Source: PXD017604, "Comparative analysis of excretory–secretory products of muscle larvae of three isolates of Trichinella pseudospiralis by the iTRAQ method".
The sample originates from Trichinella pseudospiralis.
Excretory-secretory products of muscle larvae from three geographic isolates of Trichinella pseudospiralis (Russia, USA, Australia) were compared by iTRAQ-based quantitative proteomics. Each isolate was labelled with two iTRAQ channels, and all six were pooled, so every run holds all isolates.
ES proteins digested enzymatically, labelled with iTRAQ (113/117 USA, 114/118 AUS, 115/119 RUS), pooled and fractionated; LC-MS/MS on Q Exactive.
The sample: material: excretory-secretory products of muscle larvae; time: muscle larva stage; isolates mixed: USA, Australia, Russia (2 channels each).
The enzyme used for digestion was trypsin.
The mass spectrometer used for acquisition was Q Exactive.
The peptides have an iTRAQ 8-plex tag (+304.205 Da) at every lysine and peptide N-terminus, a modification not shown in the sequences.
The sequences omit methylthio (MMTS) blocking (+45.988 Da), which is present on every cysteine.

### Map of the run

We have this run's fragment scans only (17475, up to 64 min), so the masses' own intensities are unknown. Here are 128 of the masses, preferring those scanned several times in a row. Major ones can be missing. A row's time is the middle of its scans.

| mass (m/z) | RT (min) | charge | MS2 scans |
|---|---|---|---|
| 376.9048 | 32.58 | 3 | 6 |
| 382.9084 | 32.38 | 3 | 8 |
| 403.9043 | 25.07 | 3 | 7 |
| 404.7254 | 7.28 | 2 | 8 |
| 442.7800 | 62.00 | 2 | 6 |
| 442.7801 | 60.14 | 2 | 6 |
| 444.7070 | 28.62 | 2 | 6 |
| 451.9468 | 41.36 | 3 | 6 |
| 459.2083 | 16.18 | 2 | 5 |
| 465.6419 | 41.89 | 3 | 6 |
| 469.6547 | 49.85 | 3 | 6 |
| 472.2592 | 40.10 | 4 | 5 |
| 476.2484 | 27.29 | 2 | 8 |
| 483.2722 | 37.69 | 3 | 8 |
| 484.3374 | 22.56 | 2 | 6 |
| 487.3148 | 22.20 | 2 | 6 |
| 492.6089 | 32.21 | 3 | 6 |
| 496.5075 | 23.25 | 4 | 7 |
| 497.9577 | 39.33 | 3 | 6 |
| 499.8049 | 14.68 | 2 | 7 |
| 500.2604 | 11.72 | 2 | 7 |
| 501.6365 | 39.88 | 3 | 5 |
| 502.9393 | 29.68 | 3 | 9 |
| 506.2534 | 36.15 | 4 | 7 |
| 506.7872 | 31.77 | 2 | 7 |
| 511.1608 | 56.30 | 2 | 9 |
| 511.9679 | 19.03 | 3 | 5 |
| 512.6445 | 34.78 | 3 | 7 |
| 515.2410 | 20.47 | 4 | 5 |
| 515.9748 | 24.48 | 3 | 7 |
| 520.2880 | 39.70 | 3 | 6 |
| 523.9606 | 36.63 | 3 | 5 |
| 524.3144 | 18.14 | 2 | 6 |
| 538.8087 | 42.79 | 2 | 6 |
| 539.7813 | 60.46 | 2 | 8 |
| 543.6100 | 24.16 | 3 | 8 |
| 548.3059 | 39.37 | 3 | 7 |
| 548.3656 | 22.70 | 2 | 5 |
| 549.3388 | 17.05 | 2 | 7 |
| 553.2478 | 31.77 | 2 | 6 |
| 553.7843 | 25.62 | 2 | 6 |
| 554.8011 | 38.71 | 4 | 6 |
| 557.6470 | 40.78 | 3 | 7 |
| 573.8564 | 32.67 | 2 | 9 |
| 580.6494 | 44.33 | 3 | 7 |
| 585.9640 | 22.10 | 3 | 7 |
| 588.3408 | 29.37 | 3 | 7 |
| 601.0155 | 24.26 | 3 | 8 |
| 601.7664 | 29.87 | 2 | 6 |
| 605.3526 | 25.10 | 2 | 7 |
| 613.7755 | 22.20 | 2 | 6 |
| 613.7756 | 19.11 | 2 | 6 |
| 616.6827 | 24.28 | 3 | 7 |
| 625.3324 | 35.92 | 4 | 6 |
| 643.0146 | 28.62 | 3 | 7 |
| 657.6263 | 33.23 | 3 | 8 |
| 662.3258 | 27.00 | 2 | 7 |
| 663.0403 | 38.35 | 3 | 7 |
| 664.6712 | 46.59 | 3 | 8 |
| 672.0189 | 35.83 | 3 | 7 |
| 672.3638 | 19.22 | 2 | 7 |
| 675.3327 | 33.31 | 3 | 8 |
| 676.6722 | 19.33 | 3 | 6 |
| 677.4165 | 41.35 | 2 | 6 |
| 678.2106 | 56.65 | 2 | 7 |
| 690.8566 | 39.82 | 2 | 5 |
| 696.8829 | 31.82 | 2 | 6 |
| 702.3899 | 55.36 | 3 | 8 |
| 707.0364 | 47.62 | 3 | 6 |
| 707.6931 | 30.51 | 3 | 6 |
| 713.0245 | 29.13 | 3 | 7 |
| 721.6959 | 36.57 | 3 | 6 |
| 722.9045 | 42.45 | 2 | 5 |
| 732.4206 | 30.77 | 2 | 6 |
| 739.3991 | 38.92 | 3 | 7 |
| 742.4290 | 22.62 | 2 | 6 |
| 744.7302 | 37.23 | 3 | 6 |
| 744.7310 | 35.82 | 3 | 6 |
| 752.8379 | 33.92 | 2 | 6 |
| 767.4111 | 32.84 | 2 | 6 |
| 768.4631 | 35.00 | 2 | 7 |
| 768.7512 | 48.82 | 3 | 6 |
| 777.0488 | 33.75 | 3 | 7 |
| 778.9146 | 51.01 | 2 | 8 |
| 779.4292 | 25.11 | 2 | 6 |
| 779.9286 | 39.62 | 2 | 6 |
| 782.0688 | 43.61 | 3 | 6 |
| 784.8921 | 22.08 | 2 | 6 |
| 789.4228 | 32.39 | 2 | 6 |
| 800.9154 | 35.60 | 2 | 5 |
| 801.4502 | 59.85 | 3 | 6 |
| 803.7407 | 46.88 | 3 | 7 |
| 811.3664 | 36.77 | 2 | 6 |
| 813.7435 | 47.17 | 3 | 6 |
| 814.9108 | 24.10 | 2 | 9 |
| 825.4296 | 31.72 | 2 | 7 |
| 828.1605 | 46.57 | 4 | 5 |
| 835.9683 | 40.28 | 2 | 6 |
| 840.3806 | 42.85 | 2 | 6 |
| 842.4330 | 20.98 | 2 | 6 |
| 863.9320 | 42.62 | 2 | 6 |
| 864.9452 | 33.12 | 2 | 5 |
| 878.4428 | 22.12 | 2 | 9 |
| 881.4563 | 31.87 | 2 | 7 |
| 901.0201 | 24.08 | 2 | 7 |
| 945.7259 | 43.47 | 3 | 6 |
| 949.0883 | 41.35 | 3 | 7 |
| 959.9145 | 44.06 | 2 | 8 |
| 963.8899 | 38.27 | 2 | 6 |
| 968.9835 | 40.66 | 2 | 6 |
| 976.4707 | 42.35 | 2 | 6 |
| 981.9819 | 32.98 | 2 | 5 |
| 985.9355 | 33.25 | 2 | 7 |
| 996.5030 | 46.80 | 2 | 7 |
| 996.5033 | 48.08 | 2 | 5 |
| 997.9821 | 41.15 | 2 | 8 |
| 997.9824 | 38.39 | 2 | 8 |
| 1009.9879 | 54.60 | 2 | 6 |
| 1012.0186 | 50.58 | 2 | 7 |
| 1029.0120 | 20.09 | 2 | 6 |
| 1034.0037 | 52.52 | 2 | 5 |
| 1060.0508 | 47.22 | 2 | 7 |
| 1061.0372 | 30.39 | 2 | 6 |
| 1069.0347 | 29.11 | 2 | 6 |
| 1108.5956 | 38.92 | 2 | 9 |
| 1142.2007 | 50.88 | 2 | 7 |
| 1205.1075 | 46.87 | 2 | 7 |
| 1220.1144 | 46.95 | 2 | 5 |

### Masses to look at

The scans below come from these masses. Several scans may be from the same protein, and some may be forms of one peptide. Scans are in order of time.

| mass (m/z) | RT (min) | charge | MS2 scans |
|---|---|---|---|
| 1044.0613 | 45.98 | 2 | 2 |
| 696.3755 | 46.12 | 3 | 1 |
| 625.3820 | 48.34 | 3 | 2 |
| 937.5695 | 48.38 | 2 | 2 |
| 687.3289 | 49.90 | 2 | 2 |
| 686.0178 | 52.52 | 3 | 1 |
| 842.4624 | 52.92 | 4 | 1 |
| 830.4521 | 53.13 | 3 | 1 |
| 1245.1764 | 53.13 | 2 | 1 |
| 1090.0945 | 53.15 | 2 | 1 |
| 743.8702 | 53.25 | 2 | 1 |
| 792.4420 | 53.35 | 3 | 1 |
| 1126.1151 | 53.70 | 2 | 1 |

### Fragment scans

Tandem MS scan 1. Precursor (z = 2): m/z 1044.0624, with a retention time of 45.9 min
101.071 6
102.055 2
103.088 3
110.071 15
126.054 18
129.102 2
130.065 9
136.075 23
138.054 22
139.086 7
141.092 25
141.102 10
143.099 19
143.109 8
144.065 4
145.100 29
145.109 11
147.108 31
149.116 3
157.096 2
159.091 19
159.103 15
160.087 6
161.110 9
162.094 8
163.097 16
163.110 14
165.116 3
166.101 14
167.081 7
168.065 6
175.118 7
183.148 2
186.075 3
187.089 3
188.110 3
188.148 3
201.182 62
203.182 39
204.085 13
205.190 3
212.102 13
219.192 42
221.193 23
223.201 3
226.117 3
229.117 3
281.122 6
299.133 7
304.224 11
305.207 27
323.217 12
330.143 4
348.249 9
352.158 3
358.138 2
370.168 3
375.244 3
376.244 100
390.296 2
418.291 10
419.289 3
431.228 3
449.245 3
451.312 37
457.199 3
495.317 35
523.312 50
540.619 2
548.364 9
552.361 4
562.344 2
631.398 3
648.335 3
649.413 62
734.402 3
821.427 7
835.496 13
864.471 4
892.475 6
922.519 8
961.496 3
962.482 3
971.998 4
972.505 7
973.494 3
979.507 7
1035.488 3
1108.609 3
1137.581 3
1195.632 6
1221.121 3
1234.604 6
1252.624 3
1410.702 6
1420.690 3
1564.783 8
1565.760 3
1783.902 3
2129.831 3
Best match: AFPNSASWSWPTK, probability 99%
Annotation:
- immonium W, 159.091
- int PNS-H2O, 281.122
- int PNS, 299.133
- a1, 348.249
- int PNSA, 370.168
- b1, 376.244
- y1, 451.312
- int PNSAS, 457.199
- a2, 495.317
- b2, 523.312
- y2, 552.361
- y3-H2O, 631.398
- y3, 649.413
- b4, 734.402
- b5, 821.427
- y4, 835.496
- b6, 892.475
- y5, 922.519
- b7-H2O, 961.496
- b7-NH3, 962.482
- b7, 979.507
- y6, 1108.609
- y7, 1195.632
- b9-H2O, 1234.604
- b9, 1252.624
- b10-H2O, 1420.690
- y11, 1564.783

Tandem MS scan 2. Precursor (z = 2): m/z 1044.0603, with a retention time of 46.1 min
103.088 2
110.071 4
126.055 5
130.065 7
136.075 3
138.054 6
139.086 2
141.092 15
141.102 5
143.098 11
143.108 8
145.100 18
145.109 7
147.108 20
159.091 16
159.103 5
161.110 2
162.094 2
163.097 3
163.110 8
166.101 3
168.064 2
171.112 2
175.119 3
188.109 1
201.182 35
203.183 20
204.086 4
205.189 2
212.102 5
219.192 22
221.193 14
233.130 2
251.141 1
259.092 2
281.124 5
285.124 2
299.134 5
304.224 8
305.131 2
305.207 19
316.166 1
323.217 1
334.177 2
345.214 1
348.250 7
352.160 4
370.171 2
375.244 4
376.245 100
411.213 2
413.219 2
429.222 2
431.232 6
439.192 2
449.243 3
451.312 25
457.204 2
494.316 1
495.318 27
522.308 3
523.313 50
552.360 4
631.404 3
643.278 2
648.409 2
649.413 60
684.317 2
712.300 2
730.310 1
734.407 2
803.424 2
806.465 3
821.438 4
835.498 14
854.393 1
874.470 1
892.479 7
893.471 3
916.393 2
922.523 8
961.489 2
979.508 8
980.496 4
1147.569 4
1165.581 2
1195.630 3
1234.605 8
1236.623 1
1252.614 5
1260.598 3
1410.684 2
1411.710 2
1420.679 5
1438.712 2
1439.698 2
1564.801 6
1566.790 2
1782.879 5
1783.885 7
Same precursor as scan 1 and at about the same time. Recurring here: scan 1's b9, y1, y2, y3, y4, y5, y7 and y11.
Best match: AFPNSASWSWPTK, probability 99%
Annotation:
- immonium W, 159.091
- int PN, 212.102
- int PNS-H2O, 281.124
- int PNS, 299.134
- a1, 348.250
- int PNSA, 370.171
- b1, 376.245
- y1, 451.312
- a2, 495.318
- b2, 523.313
- y2, 552.360
- y3-H2O, 631.404
- int PNSASW, 643.278
- y3, 649.413
- b4, 734.407
- b5-H2O, 803.424
- b5, 821.438
- y4, 835.498
- b6-H2O, 874.470
- b6, 892.479
- y5, 922.523
- b7-H2O, 961.489
- b7, 979.508
- b8-H2O, 1147.569
- b8, 1165.581
- y7, 1195.630
- b9-H2O, 1234.605
- b9, 1252.614
- b10-H2O, 1420.679
- y11, 1564.801

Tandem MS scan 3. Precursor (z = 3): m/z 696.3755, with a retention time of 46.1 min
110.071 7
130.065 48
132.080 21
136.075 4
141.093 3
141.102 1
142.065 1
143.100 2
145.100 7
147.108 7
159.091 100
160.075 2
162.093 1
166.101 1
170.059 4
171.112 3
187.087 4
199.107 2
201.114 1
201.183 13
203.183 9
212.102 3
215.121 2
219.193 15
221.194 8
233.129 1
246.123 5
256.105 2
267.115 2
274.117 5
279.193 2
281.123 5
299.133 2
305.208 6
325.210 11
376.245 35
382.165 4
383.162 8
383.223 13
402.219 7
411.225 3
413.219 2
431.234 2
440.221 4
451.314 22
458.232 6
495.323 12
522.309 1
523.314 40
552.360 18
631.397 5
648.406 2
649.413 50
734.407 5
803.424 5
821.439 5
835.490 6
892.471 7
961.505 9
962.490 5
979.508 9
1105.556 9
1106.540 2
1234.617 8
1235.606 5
Same neutral mass as scan 2, in a different charge state and at about the same time. Shared peaks include that scan's b4, b5, b6, b7, y1, y2, y3 and y4.
Best match: AFPNSASWSWPTK, probability 99%
Annotation:
- immonium W, 159.091
- int PT-CO, 171.112
- int PT, 199.107
- int PN, 212.102
- int SW-CO, 246.123
- int SW-H2O, 256.105
- int SW, 274.117
- int PNS-H2O, 281.123
- int PNS, 299.133
- whole tag, 305.208
- y3^2, 325.210
- b1, 376.245
- y1, 451.314
- a2, 495.323
- b2, 523.314
- y2, 552.360
- y3-H2O, 631.397
- y3, 649.413
- b4, 734.407
- b5-H2O, 803.424
- b5, 821.439
- y4, 835.490
- b6, 892.471
- b7-H2O, 961.505
- b7, 979.508

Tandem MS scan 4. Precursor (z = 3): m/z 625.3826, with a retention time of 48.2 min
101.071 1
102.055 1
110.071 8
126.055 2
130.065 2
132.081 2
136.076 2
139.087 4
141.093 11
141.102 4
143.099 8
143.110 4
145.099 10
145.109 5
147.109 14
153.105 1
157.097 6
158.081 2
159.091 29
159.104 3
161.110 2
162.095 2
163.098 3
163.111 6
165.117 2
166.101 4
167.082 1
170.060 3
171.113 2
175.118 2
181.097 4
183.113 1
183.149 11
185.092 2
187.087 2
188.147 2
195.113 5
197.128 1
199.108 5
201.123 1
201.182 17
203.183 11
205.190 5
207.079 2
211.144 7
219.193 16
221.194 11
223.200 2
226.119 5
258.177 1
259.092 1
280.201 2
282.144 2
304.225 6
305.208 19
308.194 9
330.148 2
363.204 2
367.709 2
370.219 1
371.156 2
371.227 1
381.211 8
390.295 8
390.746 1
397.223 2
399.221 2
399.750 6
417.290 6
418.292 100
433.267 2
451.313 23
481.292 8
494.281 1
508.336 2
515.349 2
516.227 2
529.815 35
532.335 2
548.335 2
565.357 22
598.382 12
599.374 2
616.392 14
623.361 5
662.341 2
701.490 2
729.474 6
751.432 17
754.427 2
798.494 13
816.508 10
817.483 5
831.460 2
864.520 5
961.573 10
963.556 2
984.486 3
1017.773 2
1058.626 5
Best match: LPTISPPLWNK, probability 99%
Annotation:
- int SP-CO, 157.097
- immonium W, 159.091
- int SP-H2O, 167.082
- int PT-CO, 171.113
- int PT-H2O, 181.097
- int IS-H2O, 183.113
- int PL-CO, 183.149
- int SP, 185.092
- int PP, 195.113
- int PT, 199.108
- int IS, 201.123
- int PL, 211.144
- int SPP, 282.144
- whole tag, 305.208
- int PPL, 308.194
- y3-NH3^2, 367.709
- a1, 390.295
- int PLW, 397.223
- int PTIS, 399.221
- b1, 418.292
- y1, 451.313
- y5^2, 481.292
- b2, 515.349
- y6^2, 529.815
- y2-NH3, 548.335
- y2, 565.357
- b3-H2O, 598.382
- b3, 616.392
- b4, 729.474
- y3, 751.432
- b5-H2O, 798.494
- b5, 816.508
- y4, 864.520
- y5, 961.573
- y6, 1058.626

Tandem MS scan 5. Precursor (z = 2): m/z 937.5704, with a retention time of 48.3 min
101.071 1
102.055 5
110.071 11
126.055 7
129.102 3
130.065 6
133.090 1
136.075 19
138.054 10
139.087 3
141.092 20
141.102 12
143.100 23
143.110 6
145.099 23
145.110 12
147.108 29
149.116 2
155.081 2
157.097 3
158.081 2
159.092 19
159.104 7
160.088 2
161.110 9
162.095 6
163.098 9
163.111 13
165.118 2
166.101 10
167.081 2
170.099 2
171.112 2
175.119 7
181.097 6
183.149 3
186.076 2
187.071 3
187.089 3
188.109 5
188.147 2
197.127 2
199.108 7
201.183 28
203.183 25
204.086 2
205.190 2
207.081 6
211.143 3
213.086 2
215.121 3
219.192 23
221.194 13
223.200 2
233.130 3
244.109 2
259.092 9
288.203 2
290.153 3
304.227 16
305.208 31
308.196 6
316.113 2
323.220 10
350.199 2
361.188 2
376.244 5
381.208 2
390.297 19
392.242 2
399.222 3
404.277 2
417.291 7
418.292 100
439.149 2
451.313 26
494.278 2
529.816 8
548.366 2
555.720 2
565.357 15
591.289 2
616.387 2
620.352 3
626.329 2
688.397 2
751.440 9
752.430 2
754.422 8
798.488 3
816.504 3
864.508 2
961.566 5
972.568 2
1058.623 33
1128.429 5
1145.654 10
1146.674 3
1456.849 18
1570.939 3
The same neutral mass as scan 4, in a different charge state and at about the same time. Recurring here: scan 4's b5, y1, y2, y3, y4, y5, y6 and y6^2.
Best match: LPTISPPLWNK, probability 99%
Annotation:
- immonium W, 159.092
- whole tag, 305.208
- int PPL, 308.196
- a1, 390.297
- int PTIS, 399.222
- b1, 418.292
- y1, 451.313
- y6^2, 529.816
- y2, 565.357
- b3, 616.387
- y3, 751.440
- b5-H2O, 798.488
- b5, 816.504
- y4, 864.508
- y5, 961.566
- y6, 1058.623
- y7, 1145.654
- y10, 1456.849

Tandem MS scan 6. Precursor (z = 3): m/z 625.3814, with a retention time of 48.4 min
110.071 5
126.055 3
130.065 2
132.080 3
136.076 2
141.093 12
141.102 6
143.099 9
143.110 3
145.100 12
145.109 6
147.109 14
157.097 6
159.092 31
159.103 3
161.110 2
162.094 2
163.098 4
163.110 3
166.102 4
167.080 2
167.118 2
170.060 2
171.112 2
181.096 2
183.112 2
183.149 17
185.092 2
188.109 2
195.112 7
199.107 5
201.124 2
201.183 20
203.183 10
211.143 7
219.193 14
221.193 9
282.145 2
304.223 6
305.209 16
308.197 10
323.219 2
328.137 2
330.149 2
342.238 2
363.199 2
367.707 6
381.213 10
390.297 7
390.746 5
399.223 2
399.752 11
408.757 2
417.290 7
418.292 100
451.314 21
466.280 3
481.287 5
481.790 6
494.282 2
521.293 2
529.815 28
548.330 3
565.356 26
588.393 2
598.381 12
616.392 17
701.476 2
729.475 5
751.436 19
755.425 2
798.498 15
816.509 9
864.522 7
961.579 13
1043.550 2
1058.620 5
Same precursor as scan 4 and at about the same time. Recurring here: scan 4's y1, y2, y3, y4, y5, y5^2, y6 and y6^2.
Best match: LPTISPPLWNK, probability 99%
Annotation:
- int SP-CO, 157.097
- immonium W, 159.092
- int SP-H2O, 167.080
- int PP-CO, 167.118
- int PT-CO, 171.112
- int PT-H2O, 181.096
- int IS-H2O, 183.112
- int PL-CO, 183.149
- int SP, 185.092
- int PP, 195.112
- int PT, 199.107
- int IS, 201.124
- int PL, 211.143
- int SPP, 282.145
- whole tag, 305.209
- int PPL, 308.197
- y3-NH3^2, 367.707
- a1, 390.297
- int PTIS, 399.223
- b1, 418.292
- y1, 451.314
- y5^2, 481.287
- y6^2, 529.815
- y2-NH3, 548.330
- y2, 565.356
- a3, 588.393
- b3-H2O, 598.381
- b3, 616.392
- a4, 701.476
- b4, 729.475
- y3, 751.436
- b5-H2O, 798.498
- b5, 816.509
- y4, 864.522
- y5, 961.579
- y6, 1058.620

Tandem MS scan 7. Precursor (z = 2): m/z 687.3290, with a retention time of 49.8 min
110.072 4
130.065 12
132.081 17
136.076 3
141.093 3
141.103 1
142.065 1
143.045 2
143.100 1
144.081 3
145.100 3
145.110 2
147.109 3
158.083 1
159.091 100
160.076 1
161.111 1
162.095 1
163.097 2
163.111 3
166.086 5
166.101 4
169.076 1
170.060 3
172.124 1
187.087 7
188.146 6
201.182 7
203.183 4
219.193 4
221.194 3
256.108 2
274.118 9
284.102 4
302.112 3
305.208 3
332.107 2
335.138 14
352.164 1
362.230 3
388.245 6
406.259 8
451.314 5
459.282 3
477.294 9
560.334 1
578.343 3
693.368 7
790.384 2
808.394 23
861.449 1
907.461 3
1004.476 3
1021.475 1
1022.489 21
Best match: TATDDVDWF, probability 99%
Annotation:
- immonium W, 159.091
- y1, 166.086
- int DW-CO, 274.118
- int DW, 302.112
- int TDD, 332.107
- y2, 352.164
- b1, 406.259
- b2-H2O, 459.282
- b2, 477.294
- b3-H2O, 560.334
- b3, 578.343
- b4, 693.368
- b5-H2O, 790.384
- b5, 808.394
- b6, 907.461
- b7-H2O, 1004.476
- b7, 1022.489

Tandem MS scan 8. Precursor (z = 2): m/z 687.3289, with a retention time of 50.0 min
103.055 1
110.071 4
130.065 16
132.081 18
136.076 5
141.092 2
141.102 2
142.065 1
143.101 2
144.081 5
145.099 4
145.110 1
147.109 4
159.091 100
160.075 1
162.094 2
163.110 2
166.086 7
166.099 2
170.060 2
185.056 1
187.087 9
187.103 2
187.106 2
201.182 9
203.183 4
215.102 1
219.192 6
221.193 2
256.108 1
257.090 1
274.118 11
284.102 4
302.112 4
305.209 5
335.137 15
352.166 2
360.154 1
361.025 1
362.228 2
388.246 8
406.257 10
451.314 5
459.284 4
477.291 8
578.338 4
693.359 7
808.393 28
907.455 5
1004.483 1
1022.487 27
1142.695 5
Same precursor as scan 7 and at about the same time. The peaks in common include that scan's b2, b3, b4, b5, b6, b7, y1 and y2.
Best match: TATDDVDWF, probability 99%
Annotation:
- immonium W, 159.091
- y1, 166.086
- int DV-CO, 187.106
- int DV, 215.102
- int DW-CO, 274.118
- int DW, 302.112
- whole tag, 305.209
- y2, 352.166
- b1, 406.257
- b2-H2O, 459.284
- b2, 477.291
- b3, 578.338
- b4, 693.359
- b5, 808.393
- b6, 907.455
- b7-H2O, 1004.483
- b7, 1022.487

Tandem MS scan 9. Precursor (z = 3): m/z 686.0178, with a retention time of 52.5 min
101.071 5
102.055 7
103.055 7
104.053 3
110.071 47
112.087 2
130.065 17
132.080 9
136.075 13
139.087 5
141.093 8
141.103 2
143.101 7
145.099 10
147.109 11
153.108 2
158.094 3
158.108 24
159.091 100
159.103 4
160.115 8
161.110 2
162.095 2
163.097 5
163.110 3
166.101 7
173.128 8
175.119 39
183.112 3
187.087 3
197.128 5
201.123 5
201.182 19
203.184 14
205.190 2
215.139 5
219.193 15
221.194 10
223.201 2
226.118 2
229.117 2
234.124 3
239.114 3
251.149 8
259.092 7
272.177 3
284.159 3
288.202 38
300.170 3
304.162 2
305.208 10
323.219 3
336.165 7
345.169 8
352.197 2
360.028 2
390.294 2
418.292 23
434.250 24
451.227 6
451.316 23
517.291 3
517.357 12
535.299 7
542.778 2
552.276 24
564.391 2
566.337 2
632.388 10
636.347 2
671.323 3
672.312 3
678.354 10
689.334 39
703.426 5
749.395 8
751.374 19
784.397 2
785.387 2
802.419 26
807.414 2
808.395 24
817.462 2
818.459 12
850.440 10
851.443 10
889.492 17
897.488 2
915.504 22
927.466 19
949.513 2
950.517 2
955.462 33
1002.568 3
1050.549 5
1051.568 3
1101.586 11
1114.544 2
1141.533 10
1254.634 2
Best match: ETTDGFWLLHTFER, probability 99%
Annotation:
- immonium E, 102.055
- immonium H, 110.071
- immonium R-NH3, 112.087
- y1-NH3, 158.094
- immonium W, 159.091
- y1, 175.119
- y3^2, 226.118
- int HT, 239.114
- int LH, 251.149
- int WL-CO, 272.177
- int WL, 300.170
- y2, 304.162
- y5-H2O^2, 336.165
- y5^2, 345.169
- int LHT, 352.197
- b1, 434.250
- y3, 451.227
- b2-H2O, 517.291
- b2, 535.299
- y8-NH3^2, 542.778
- y4, 552.276
- b3, 636.347
- y5-H2O, 671.323
- y5-NH3, 672.312
- y5, 689.334
- b4, 751.374
- y6-H2O, 784.397
- y6-NH3, 785.387
- y6, 802.419
- b5, 808.395
- y7-H2O, 897.488
- y7, 915.504
- a6, 927.466
- b6, 955.462
- y8, 1101.586
- b7, 1141.533
- b8, 1254.634

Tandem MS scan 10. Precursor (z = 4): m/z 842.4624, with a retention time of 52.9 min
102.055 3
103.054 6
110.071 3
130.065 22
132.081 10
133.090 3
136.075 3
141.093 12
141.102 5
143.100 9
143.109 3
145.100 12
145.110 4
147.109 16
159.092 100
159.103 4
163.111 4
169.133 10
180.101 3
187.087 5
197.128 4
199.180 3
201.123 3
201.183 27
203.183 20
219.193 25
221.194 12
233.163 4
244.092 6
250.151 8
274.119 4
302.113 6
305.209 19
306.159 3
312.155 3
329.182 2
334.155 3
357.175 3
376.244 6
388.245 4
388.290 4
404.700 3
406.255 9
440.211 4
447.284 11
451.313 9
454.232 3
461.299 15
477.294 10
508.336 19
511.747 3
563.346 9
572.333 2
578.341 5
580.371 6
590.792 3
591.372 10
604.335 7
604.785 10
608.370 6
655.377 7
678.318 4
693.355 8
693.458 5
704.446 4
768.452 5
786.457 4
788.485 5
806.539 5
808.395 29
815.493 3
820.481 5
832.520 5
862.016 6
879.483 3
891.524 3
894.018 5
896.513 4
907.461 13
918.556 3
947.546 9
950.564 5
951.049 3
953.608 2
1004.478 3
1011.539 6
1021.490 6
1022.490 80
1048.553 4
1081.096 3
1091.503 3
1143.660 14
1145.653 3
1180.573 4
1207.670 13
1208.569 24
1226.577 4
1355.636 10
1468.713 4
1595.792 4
Relative to scan 7, the neutral mass is about 1993.18 Da heavier. The peaks in common include that scan's b1, b2, b3, b5, b6 and b7.
Best match: TATDDVDWFLLFKPVNQLM[+15.9949]GK, probability 99%
Annotation:
- immonium W, 159.092
- whole tag, 305.209
- b1, 406.255
- y1, 451.313
- b2, 477.294
- y2, 508.336
- b3, 578.341
- y3-CH4SO, 591.372
- y3, 655.377
- int LFK, 693.458
- y4, 768.452
- int LLFK, 806.539
- b5, 808.395
- y5-NH3, 879.483
- y5, 896.513
- b6, 907.461
- b7-H2O, 1004.478
- b7, 1022.490
- b13^2, 1081.096
- a8, 1180.573
- b8, 1208.569
- b9, 1355.636
- b10, 1468.713

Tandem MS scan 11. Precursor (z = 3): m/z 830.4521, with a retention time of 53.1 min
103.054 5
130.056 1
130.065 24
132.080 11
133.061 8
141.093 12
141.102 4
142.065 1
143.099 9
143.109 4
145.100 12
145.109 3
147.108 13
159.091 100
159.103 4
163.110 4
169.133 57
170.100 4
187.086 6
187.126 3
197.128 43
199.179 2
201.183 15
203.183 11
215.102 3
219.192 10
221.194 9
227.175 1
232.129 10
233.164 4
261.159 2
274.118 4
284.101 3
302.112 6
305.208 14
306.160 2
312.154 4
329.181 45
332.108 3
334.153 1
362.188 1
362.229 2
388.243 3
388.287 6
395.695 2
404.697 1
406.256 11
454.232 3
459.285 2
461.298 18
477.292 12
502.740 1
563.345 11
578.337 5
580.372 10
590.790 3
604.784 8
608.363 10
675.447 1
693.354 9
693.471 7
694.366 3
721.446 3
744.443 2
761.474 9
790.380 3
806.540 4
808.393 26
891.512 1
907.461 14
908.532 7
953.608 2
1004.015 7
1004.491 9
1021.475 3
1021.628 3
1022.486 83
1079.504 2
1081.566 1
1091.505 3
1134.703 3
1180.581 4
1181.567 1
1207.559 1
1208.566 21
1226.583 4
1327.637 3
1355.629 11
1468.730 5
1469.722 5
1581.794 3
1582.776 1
Compared with scan 7, the neutral mass is about 1115.69 Da heavier. Shared peaks include scan 7's b1, b2, b3, b4, b5, b6 and b7.
Best match: TATDDVDWFLLFKPVN, probability 99%
Annotation:
- y1, 133.061
- immonium W, 159.091
- int PV-CO, 169.133
- int PV, 197.128
- int LL-CO, 199.179
- y2-NH3, 215.102
- int LL, 227.175
- y2, 232.129
- int FL-CO, 233.164
- int FL, 261.159
- int DW-CO, 274.118
- int DW, 302.112
- whole tag, 305.208
- int WF-CO, 306.160
- y3-NH3, 312.154
- y3, 329.181
- int TDD, 332.108
- int WF, 334.153
- b1, 406.256
- b2-H2O, 459.285
- b2, 477.292
- b3, 578.337
- int FK, 580.372
- b4, 693.354
- y4-NH3, 744.443
- y4, 761.474
- b5-H2O, 790.380
- int LLFK, 806.540
- b5, 808.393
- y5-NH3, 891.512
- b6, 907.461
- y5, 908.532
- b7-H2O, 1004.491
- y6, 1021.628
- b7, 1022.486
- y7, 1134.703
- b8, 1208.566
- a9, 1327.637
- b9, 1355.629
- b10, 1468.730
- b10+i, 1469.722
- b11, 1581.794

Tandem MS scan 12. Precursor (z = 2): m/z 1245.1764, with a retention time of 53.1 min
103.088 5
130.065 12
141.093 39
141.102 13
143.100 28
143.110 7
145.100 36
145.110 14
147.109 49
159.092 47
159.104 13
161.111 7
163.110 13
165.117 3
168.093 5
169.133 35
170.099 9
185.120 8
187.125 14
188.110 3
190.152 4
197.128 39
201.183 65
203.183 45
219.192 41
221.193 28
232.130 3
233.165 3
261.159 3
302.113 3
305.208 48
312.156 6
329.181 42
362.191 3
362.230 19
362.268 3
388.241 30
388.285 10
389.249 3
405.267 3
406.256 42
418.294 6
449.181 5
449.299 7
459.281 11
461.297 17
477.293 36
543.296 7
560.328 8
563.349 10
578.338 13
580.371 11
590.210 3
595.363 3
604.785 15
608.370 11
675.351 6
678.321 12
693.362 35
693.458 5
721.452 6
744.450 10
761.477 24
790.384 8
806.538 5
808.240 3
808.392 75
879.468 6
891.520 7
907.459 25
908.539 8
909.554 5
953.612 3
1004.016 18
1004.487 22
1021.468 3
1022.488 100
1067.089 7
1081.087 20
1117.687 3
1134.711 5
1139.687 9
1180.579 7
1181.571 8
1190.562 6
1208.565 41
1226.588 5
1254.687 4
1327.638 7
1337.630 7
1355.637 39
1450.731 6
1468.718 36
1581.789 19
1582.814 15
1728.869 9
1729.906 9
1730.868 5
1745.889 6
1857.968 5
Same neutral mass as scan 11, at another charge and at about the same time. The peaks in common include scan 11's b9, b10, b11, y2, y3, y4, y5 and y7.
Best match: TATDDVDWFLLFKPVN, probability 99%
Annotation:
- immonium W, 159.092
- int PV-CO, 169.133
- int PV, 197.128
- y2, 232.130
- int FL-CO, 233.165
- int FL, 261.159
- int DW, 302.113
- whole tag, 305.208
- y3-NH3, 312.156
- y3, 329.181
- b1, 406.256
- int DWF, 449.181
- a2, 449.299
- b2-H2O, 459.281
- b2, 477.293
- b3-H2O, 560.328
- b3, 578.338
- int FK, 580.371
- b4-H2O, 675.351
- b4, 693.362
- int LFK, 693.458
- y4-NH3, 744.450
- y4, 761.477
- b5-H2O, 790.384
- int LLFK, 806.538
- b5, 808.392
- a6, 879.468
- y5-NH3, 891.520
- b6, 907.459
- y5, 908.539
- b7-H2O, 1004.487
- b7, 1022.488
- b13^2, 1081.087
- y7-NH3, 1117.687
- y7, 1134.711
- b8-H2O, 1190.562
- b8, 1208.565
- a9, 1327.638
- b9-H2O, 1337.630
- b9, 1355.637
- b10, 1468.718
- b11, 1581.789
- b12, 1728.869

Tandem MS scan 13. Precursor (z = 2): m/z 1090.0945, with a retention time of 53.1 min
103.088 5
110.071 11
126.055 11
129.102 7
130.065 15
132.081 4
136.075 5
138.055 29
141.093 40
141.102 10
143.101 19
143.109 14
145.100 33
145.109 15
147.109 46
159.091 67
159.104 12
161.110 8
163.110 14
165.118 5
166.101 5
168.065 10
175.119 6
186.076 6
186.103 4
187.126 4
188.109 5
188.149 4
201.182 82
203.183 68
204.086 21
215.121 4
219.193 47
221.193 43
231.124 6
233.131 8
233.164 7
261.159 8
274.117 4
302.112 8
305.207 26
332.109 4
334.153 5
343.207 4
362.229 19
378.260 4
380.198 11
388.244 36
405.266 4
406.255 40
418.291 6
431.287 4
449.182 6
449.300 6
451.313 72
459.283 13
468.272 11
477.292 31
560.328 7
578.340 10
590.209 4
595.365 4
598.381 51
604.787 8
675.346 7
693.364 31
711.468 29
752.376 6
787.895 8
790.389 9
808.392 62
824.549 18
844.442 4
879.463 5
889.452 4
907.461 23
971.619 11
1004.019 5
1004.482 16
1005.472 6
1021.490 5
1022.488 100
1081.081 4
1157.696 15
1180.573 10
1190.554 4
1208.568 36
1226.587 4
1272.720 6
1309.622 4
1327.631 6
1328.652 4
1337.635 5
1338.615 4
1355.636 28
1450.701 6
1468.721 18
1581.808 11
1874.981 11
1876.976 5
Compared with scan 11, this peptide measures about 310.16 Da lighter. Recurring here: that scan's b4, b5, b6, b7, b8, b9, b10 and b11. Moved by the same mass: that scan's y4 to 451.313 (y1 here), y5 to 598.381 (y2 here), y6 to 711.468 (y3 here), y7 to 824.549 (y4 here).
Best match: TATDDVDWFLLFK, probability 99%
Annotation:
- immonium W, 159.091
- int FL-CO, 233.164
- int FL, 261.159
- int DW-CO, 274.117
- int DW, 302.112
- int TDD, 332.109
- int WF, 334.153
- a1, 378.260
- b1, 406.255
- int DWF, 449.182
- a2, 449.300
- y1, 451.313
- b2-H2O, 459.283
- b2, 477.292
- b3-H2O, 560.328
- b3, 578.340
- y2, 598.381
- b4-H2O, 675.346
- b4, 693.364
- y3, 711.468
- b5-H2O, 790.389
- b5, 808.392
- y4, 824.549
- a6, 879.463
- b6-H2O, 889.452
- b6, 907.461
- y5, 971.619
- b7-H2O, 1004.482
- b7, 1022.488
- p-H2O^2, 1081.081
- y6, 1157.696
- a8, 1180.573
- b8-H2O, 1190.554
- b8, 1208.568
- y7, 1272.720
- a9, 1327.631
- b9-H2O, 1337.635
- b9, 1355.636
- b10-H2O, 1450.701
- b10, 1468.721
- b11, 1581.808

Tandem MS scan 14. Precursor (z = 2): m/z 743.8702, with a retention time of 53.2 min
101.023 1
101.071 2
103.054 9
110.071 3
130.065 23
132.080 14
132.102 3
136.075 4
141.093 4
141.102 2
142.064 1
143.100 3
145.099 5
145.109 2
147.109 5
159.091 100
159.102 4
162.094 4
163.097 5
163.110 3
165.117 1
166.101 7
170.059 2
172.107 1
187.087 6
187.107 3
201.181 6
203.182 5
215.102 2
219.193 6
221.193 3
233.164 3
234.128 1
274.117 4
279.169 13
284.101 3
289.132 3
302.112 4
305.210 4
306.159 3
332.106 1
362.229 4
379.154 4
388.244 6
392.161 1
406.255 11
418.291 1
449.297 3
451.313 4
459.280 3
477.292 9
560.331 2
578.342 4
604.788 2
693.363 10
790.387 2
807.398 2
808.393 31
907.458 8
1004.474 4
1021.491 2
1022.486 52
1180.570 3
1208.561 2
Compared with scan 7, this peptide measures about 113.08 Da heavier. Shared peaks include that scan's b1, b2, b3, b4, b5, b6 and b7. Moved by the same mass: that scan's y1 to 279.169 (y2 here).
Best match: TATDDVDWFL, probability 99%
Annotation:
- y1, 132.102
- immonium W, 159.091
- int DV-CO, 187.107
- int DV, 215.102
- int DW-CO, 274.117
- y2, 279.169
- int DW, 302.112
- whole tag, 305.210
- int TDD, 332.106
- b1, 406.255
- a2, 449.297
- b2-H2O, 459.280
- b2, 477.292
- b3-H2O, 560.331
- b3, 578.342
- b4, 693.363
- b5-H2O, 790.387
- b5, 808.393
- b6, 907.458
- b7-H2O, 1004.474
- b7, 1022.486
- a8, 1180.570
- b8, 1208.561

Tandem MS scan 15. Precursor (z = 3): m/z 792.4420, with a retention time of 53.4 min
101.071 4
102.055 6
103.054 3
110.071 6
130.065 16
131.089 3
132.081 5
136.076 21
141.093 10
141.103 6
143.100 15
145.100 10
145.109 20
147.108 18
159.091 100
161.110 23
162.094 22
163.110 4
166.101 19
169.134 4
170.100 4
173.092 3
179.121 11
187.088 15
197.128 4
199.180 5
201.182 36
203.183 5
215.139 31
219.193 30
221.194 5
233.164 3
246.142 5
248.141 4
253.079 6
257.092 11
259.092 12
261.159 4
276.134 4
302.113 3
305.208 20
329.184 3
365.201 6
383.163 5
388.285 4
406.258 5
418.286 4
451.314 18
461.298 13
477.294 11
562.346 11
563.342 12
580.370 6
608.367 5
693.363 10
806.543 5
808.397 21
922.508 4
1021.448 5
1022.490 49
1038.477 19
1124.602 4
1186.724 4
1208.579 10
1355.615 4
Compared with scan 11, the neutral mass is about 114.03 Da lighter. Shared peaks include that scan's b1, b2, b4, b5, b7, b8 and b9.
Best match: TATDDVDWFLLFKPV, probability 99%
Annotation:
- immonium W, 159.091
- y2-H2O, 197.128
- y2, 215.139
- b1, 406.258
- b2, 477.294
- b4, 693.363
- int LLFK, 806.543
- b5, 808.397
- b7, 1022.490
- b8, 1208.579
- b9, 1355.615

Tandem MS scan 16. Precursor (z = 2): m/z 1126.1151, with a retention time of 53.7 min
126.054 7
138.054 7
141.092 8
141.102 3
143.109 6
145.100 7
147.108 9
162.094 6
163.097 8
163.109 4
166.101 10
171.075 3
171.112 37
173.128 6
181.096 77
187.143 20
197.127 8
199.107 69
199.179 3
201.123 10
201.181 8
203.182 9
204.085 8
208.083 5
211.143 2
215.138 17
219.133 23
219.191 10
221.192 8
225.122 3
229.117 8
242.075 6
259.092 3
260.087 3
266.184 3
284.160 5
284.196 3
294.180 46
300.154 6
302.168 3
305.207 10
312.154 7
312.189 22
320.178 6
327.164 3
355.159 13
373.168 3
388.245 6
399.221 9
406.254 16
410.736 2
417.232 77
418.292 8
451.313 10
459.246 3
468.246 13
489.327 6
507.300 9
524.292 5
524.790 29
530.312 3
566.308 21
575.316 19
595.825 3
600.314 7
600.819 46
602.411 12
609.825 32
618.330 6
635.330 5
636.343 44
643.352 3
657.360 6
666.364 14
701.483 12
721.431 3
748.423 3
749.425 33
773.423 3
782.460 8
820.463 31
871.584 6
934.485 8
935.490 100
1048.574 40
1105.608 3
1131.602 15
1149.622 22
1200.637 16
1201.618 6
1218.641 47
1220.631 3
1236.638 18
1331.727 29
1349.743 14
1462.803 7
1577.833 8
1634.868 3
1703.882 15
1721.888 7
Best match: TTELADLTSLIDGSLPTIS, probability 99%
Annotation:
- int PT-CO, 171.112
- int PT-H2O, 181.096
- int LT-CO, 187.143
- int LT-H2O, 197.127
- int PT, 199.107
- y2-H2O, 201.123
- int LP, 211.143
- int LT, 215.138
- y2, 219.133
- int DL, 229.117
- int DGS-H2O, 242.075
- int DGS, 260.087
- int LPT-H2O, 294.180
- int LAD, 300.154
- y3-H2O, 302.168
- whole tag, 305.207
- int LPT, 312.189
- y3, 320.178
- int IDGS, 373.168
- y4-H2O, 399.221
- b1, 406.254
- y4, 417.232
- b2, 507.300
- y5, 530.312
- b3-H2O, 618.330
- b3, 636.343
- a4, 721.431
- b4, 749.425
- b5, 820.463
- b6, 935.490
- b7, 1048.574
- b8-H2O, 1131.602
- b8, 1149.622
- b9-H2O, 1218.641
- b9, 1236.638
- b10-H2O, 1331.727
- b10, 1349.743
- b11, 1462.803
- b12, 1577.833
- b13, 1634.868
- b14-H2O, 1703.882
- b14, 1721.888

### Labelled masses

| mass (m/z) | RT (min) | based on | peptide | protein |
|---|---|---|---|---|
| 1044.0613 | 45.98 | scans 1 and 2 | AFPNSASWSWPTK | Deoxyribonuclease-2-alpha (A0A0V0YLI2) |
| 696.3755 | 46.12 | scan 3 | AFPNSASWSWPTK | Deoxyribonuclease-2-alpha (A0A0V0YLI2) |
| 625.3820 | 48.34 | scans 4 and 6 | LPTISPPLWNK | Deoxyribonuclease-2-alpha (A0A0V0YLI2) |
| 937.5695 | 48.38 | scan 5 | LPTISPPLWNK | Deoxyribonuclease-2-alpha (A0A0V0YLI2) |
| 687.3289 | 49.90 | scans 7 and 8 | TATDDVDWF | Deoxyribonuclease-2-alpha (A0A0V0YLI2) |
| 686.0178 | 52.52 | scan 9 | ETTDGFWLLHTFER | Deoxyribonuclease-2-alpha (A0A0V0YLI2) |
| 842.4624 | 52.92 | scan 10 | TATDDVDWFLLFKPVNQLM[+15.9949]GK | Deoxyribonuclease-2-alpha (A0A0V0YLI2) |
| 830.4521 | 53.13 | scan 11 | TATDDVDWFLLFKPVN | Deoxyribonuclease-2-alpha (A0A0V0YLI2) |
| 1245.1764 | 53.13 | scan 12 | TATDDVDWFLLFKPVN | Deoxyribonuclease-2-alpha (A0A0V0YLI2) |
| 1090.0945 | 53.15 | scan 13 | TATDDVDWFLLFK | Deoxyribonuclease-2-alpha (A0A0V0YLI2) |
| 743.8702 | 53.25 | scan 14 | TATDDVDWFL | Deoxyribonuclease-2-alpha (A0A0V0YLI2) |
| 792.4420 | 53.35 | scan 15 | TATDDVDWFLLFKPV | Deoxyribonuclease-2-alpha (A0A0V0YLI2) |
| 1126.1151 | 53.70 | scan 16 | TTELADLTSLIDGSLPTIS | Deoxyribonuclease-2-alpha (A0A0V0YLI2) |

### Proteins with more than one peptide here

- Scans 1, 2, 3, 4, 5, 6, 7, 8, 9, 10, 11, 12, 13, 14, 15 and 16: 10 peptides of Deoxyribonuclease-2-alpha (T4E_8358, A0A0V0YLI2). These scans cover residues 29-49, 101-127 and 158-182 of its 378 residues.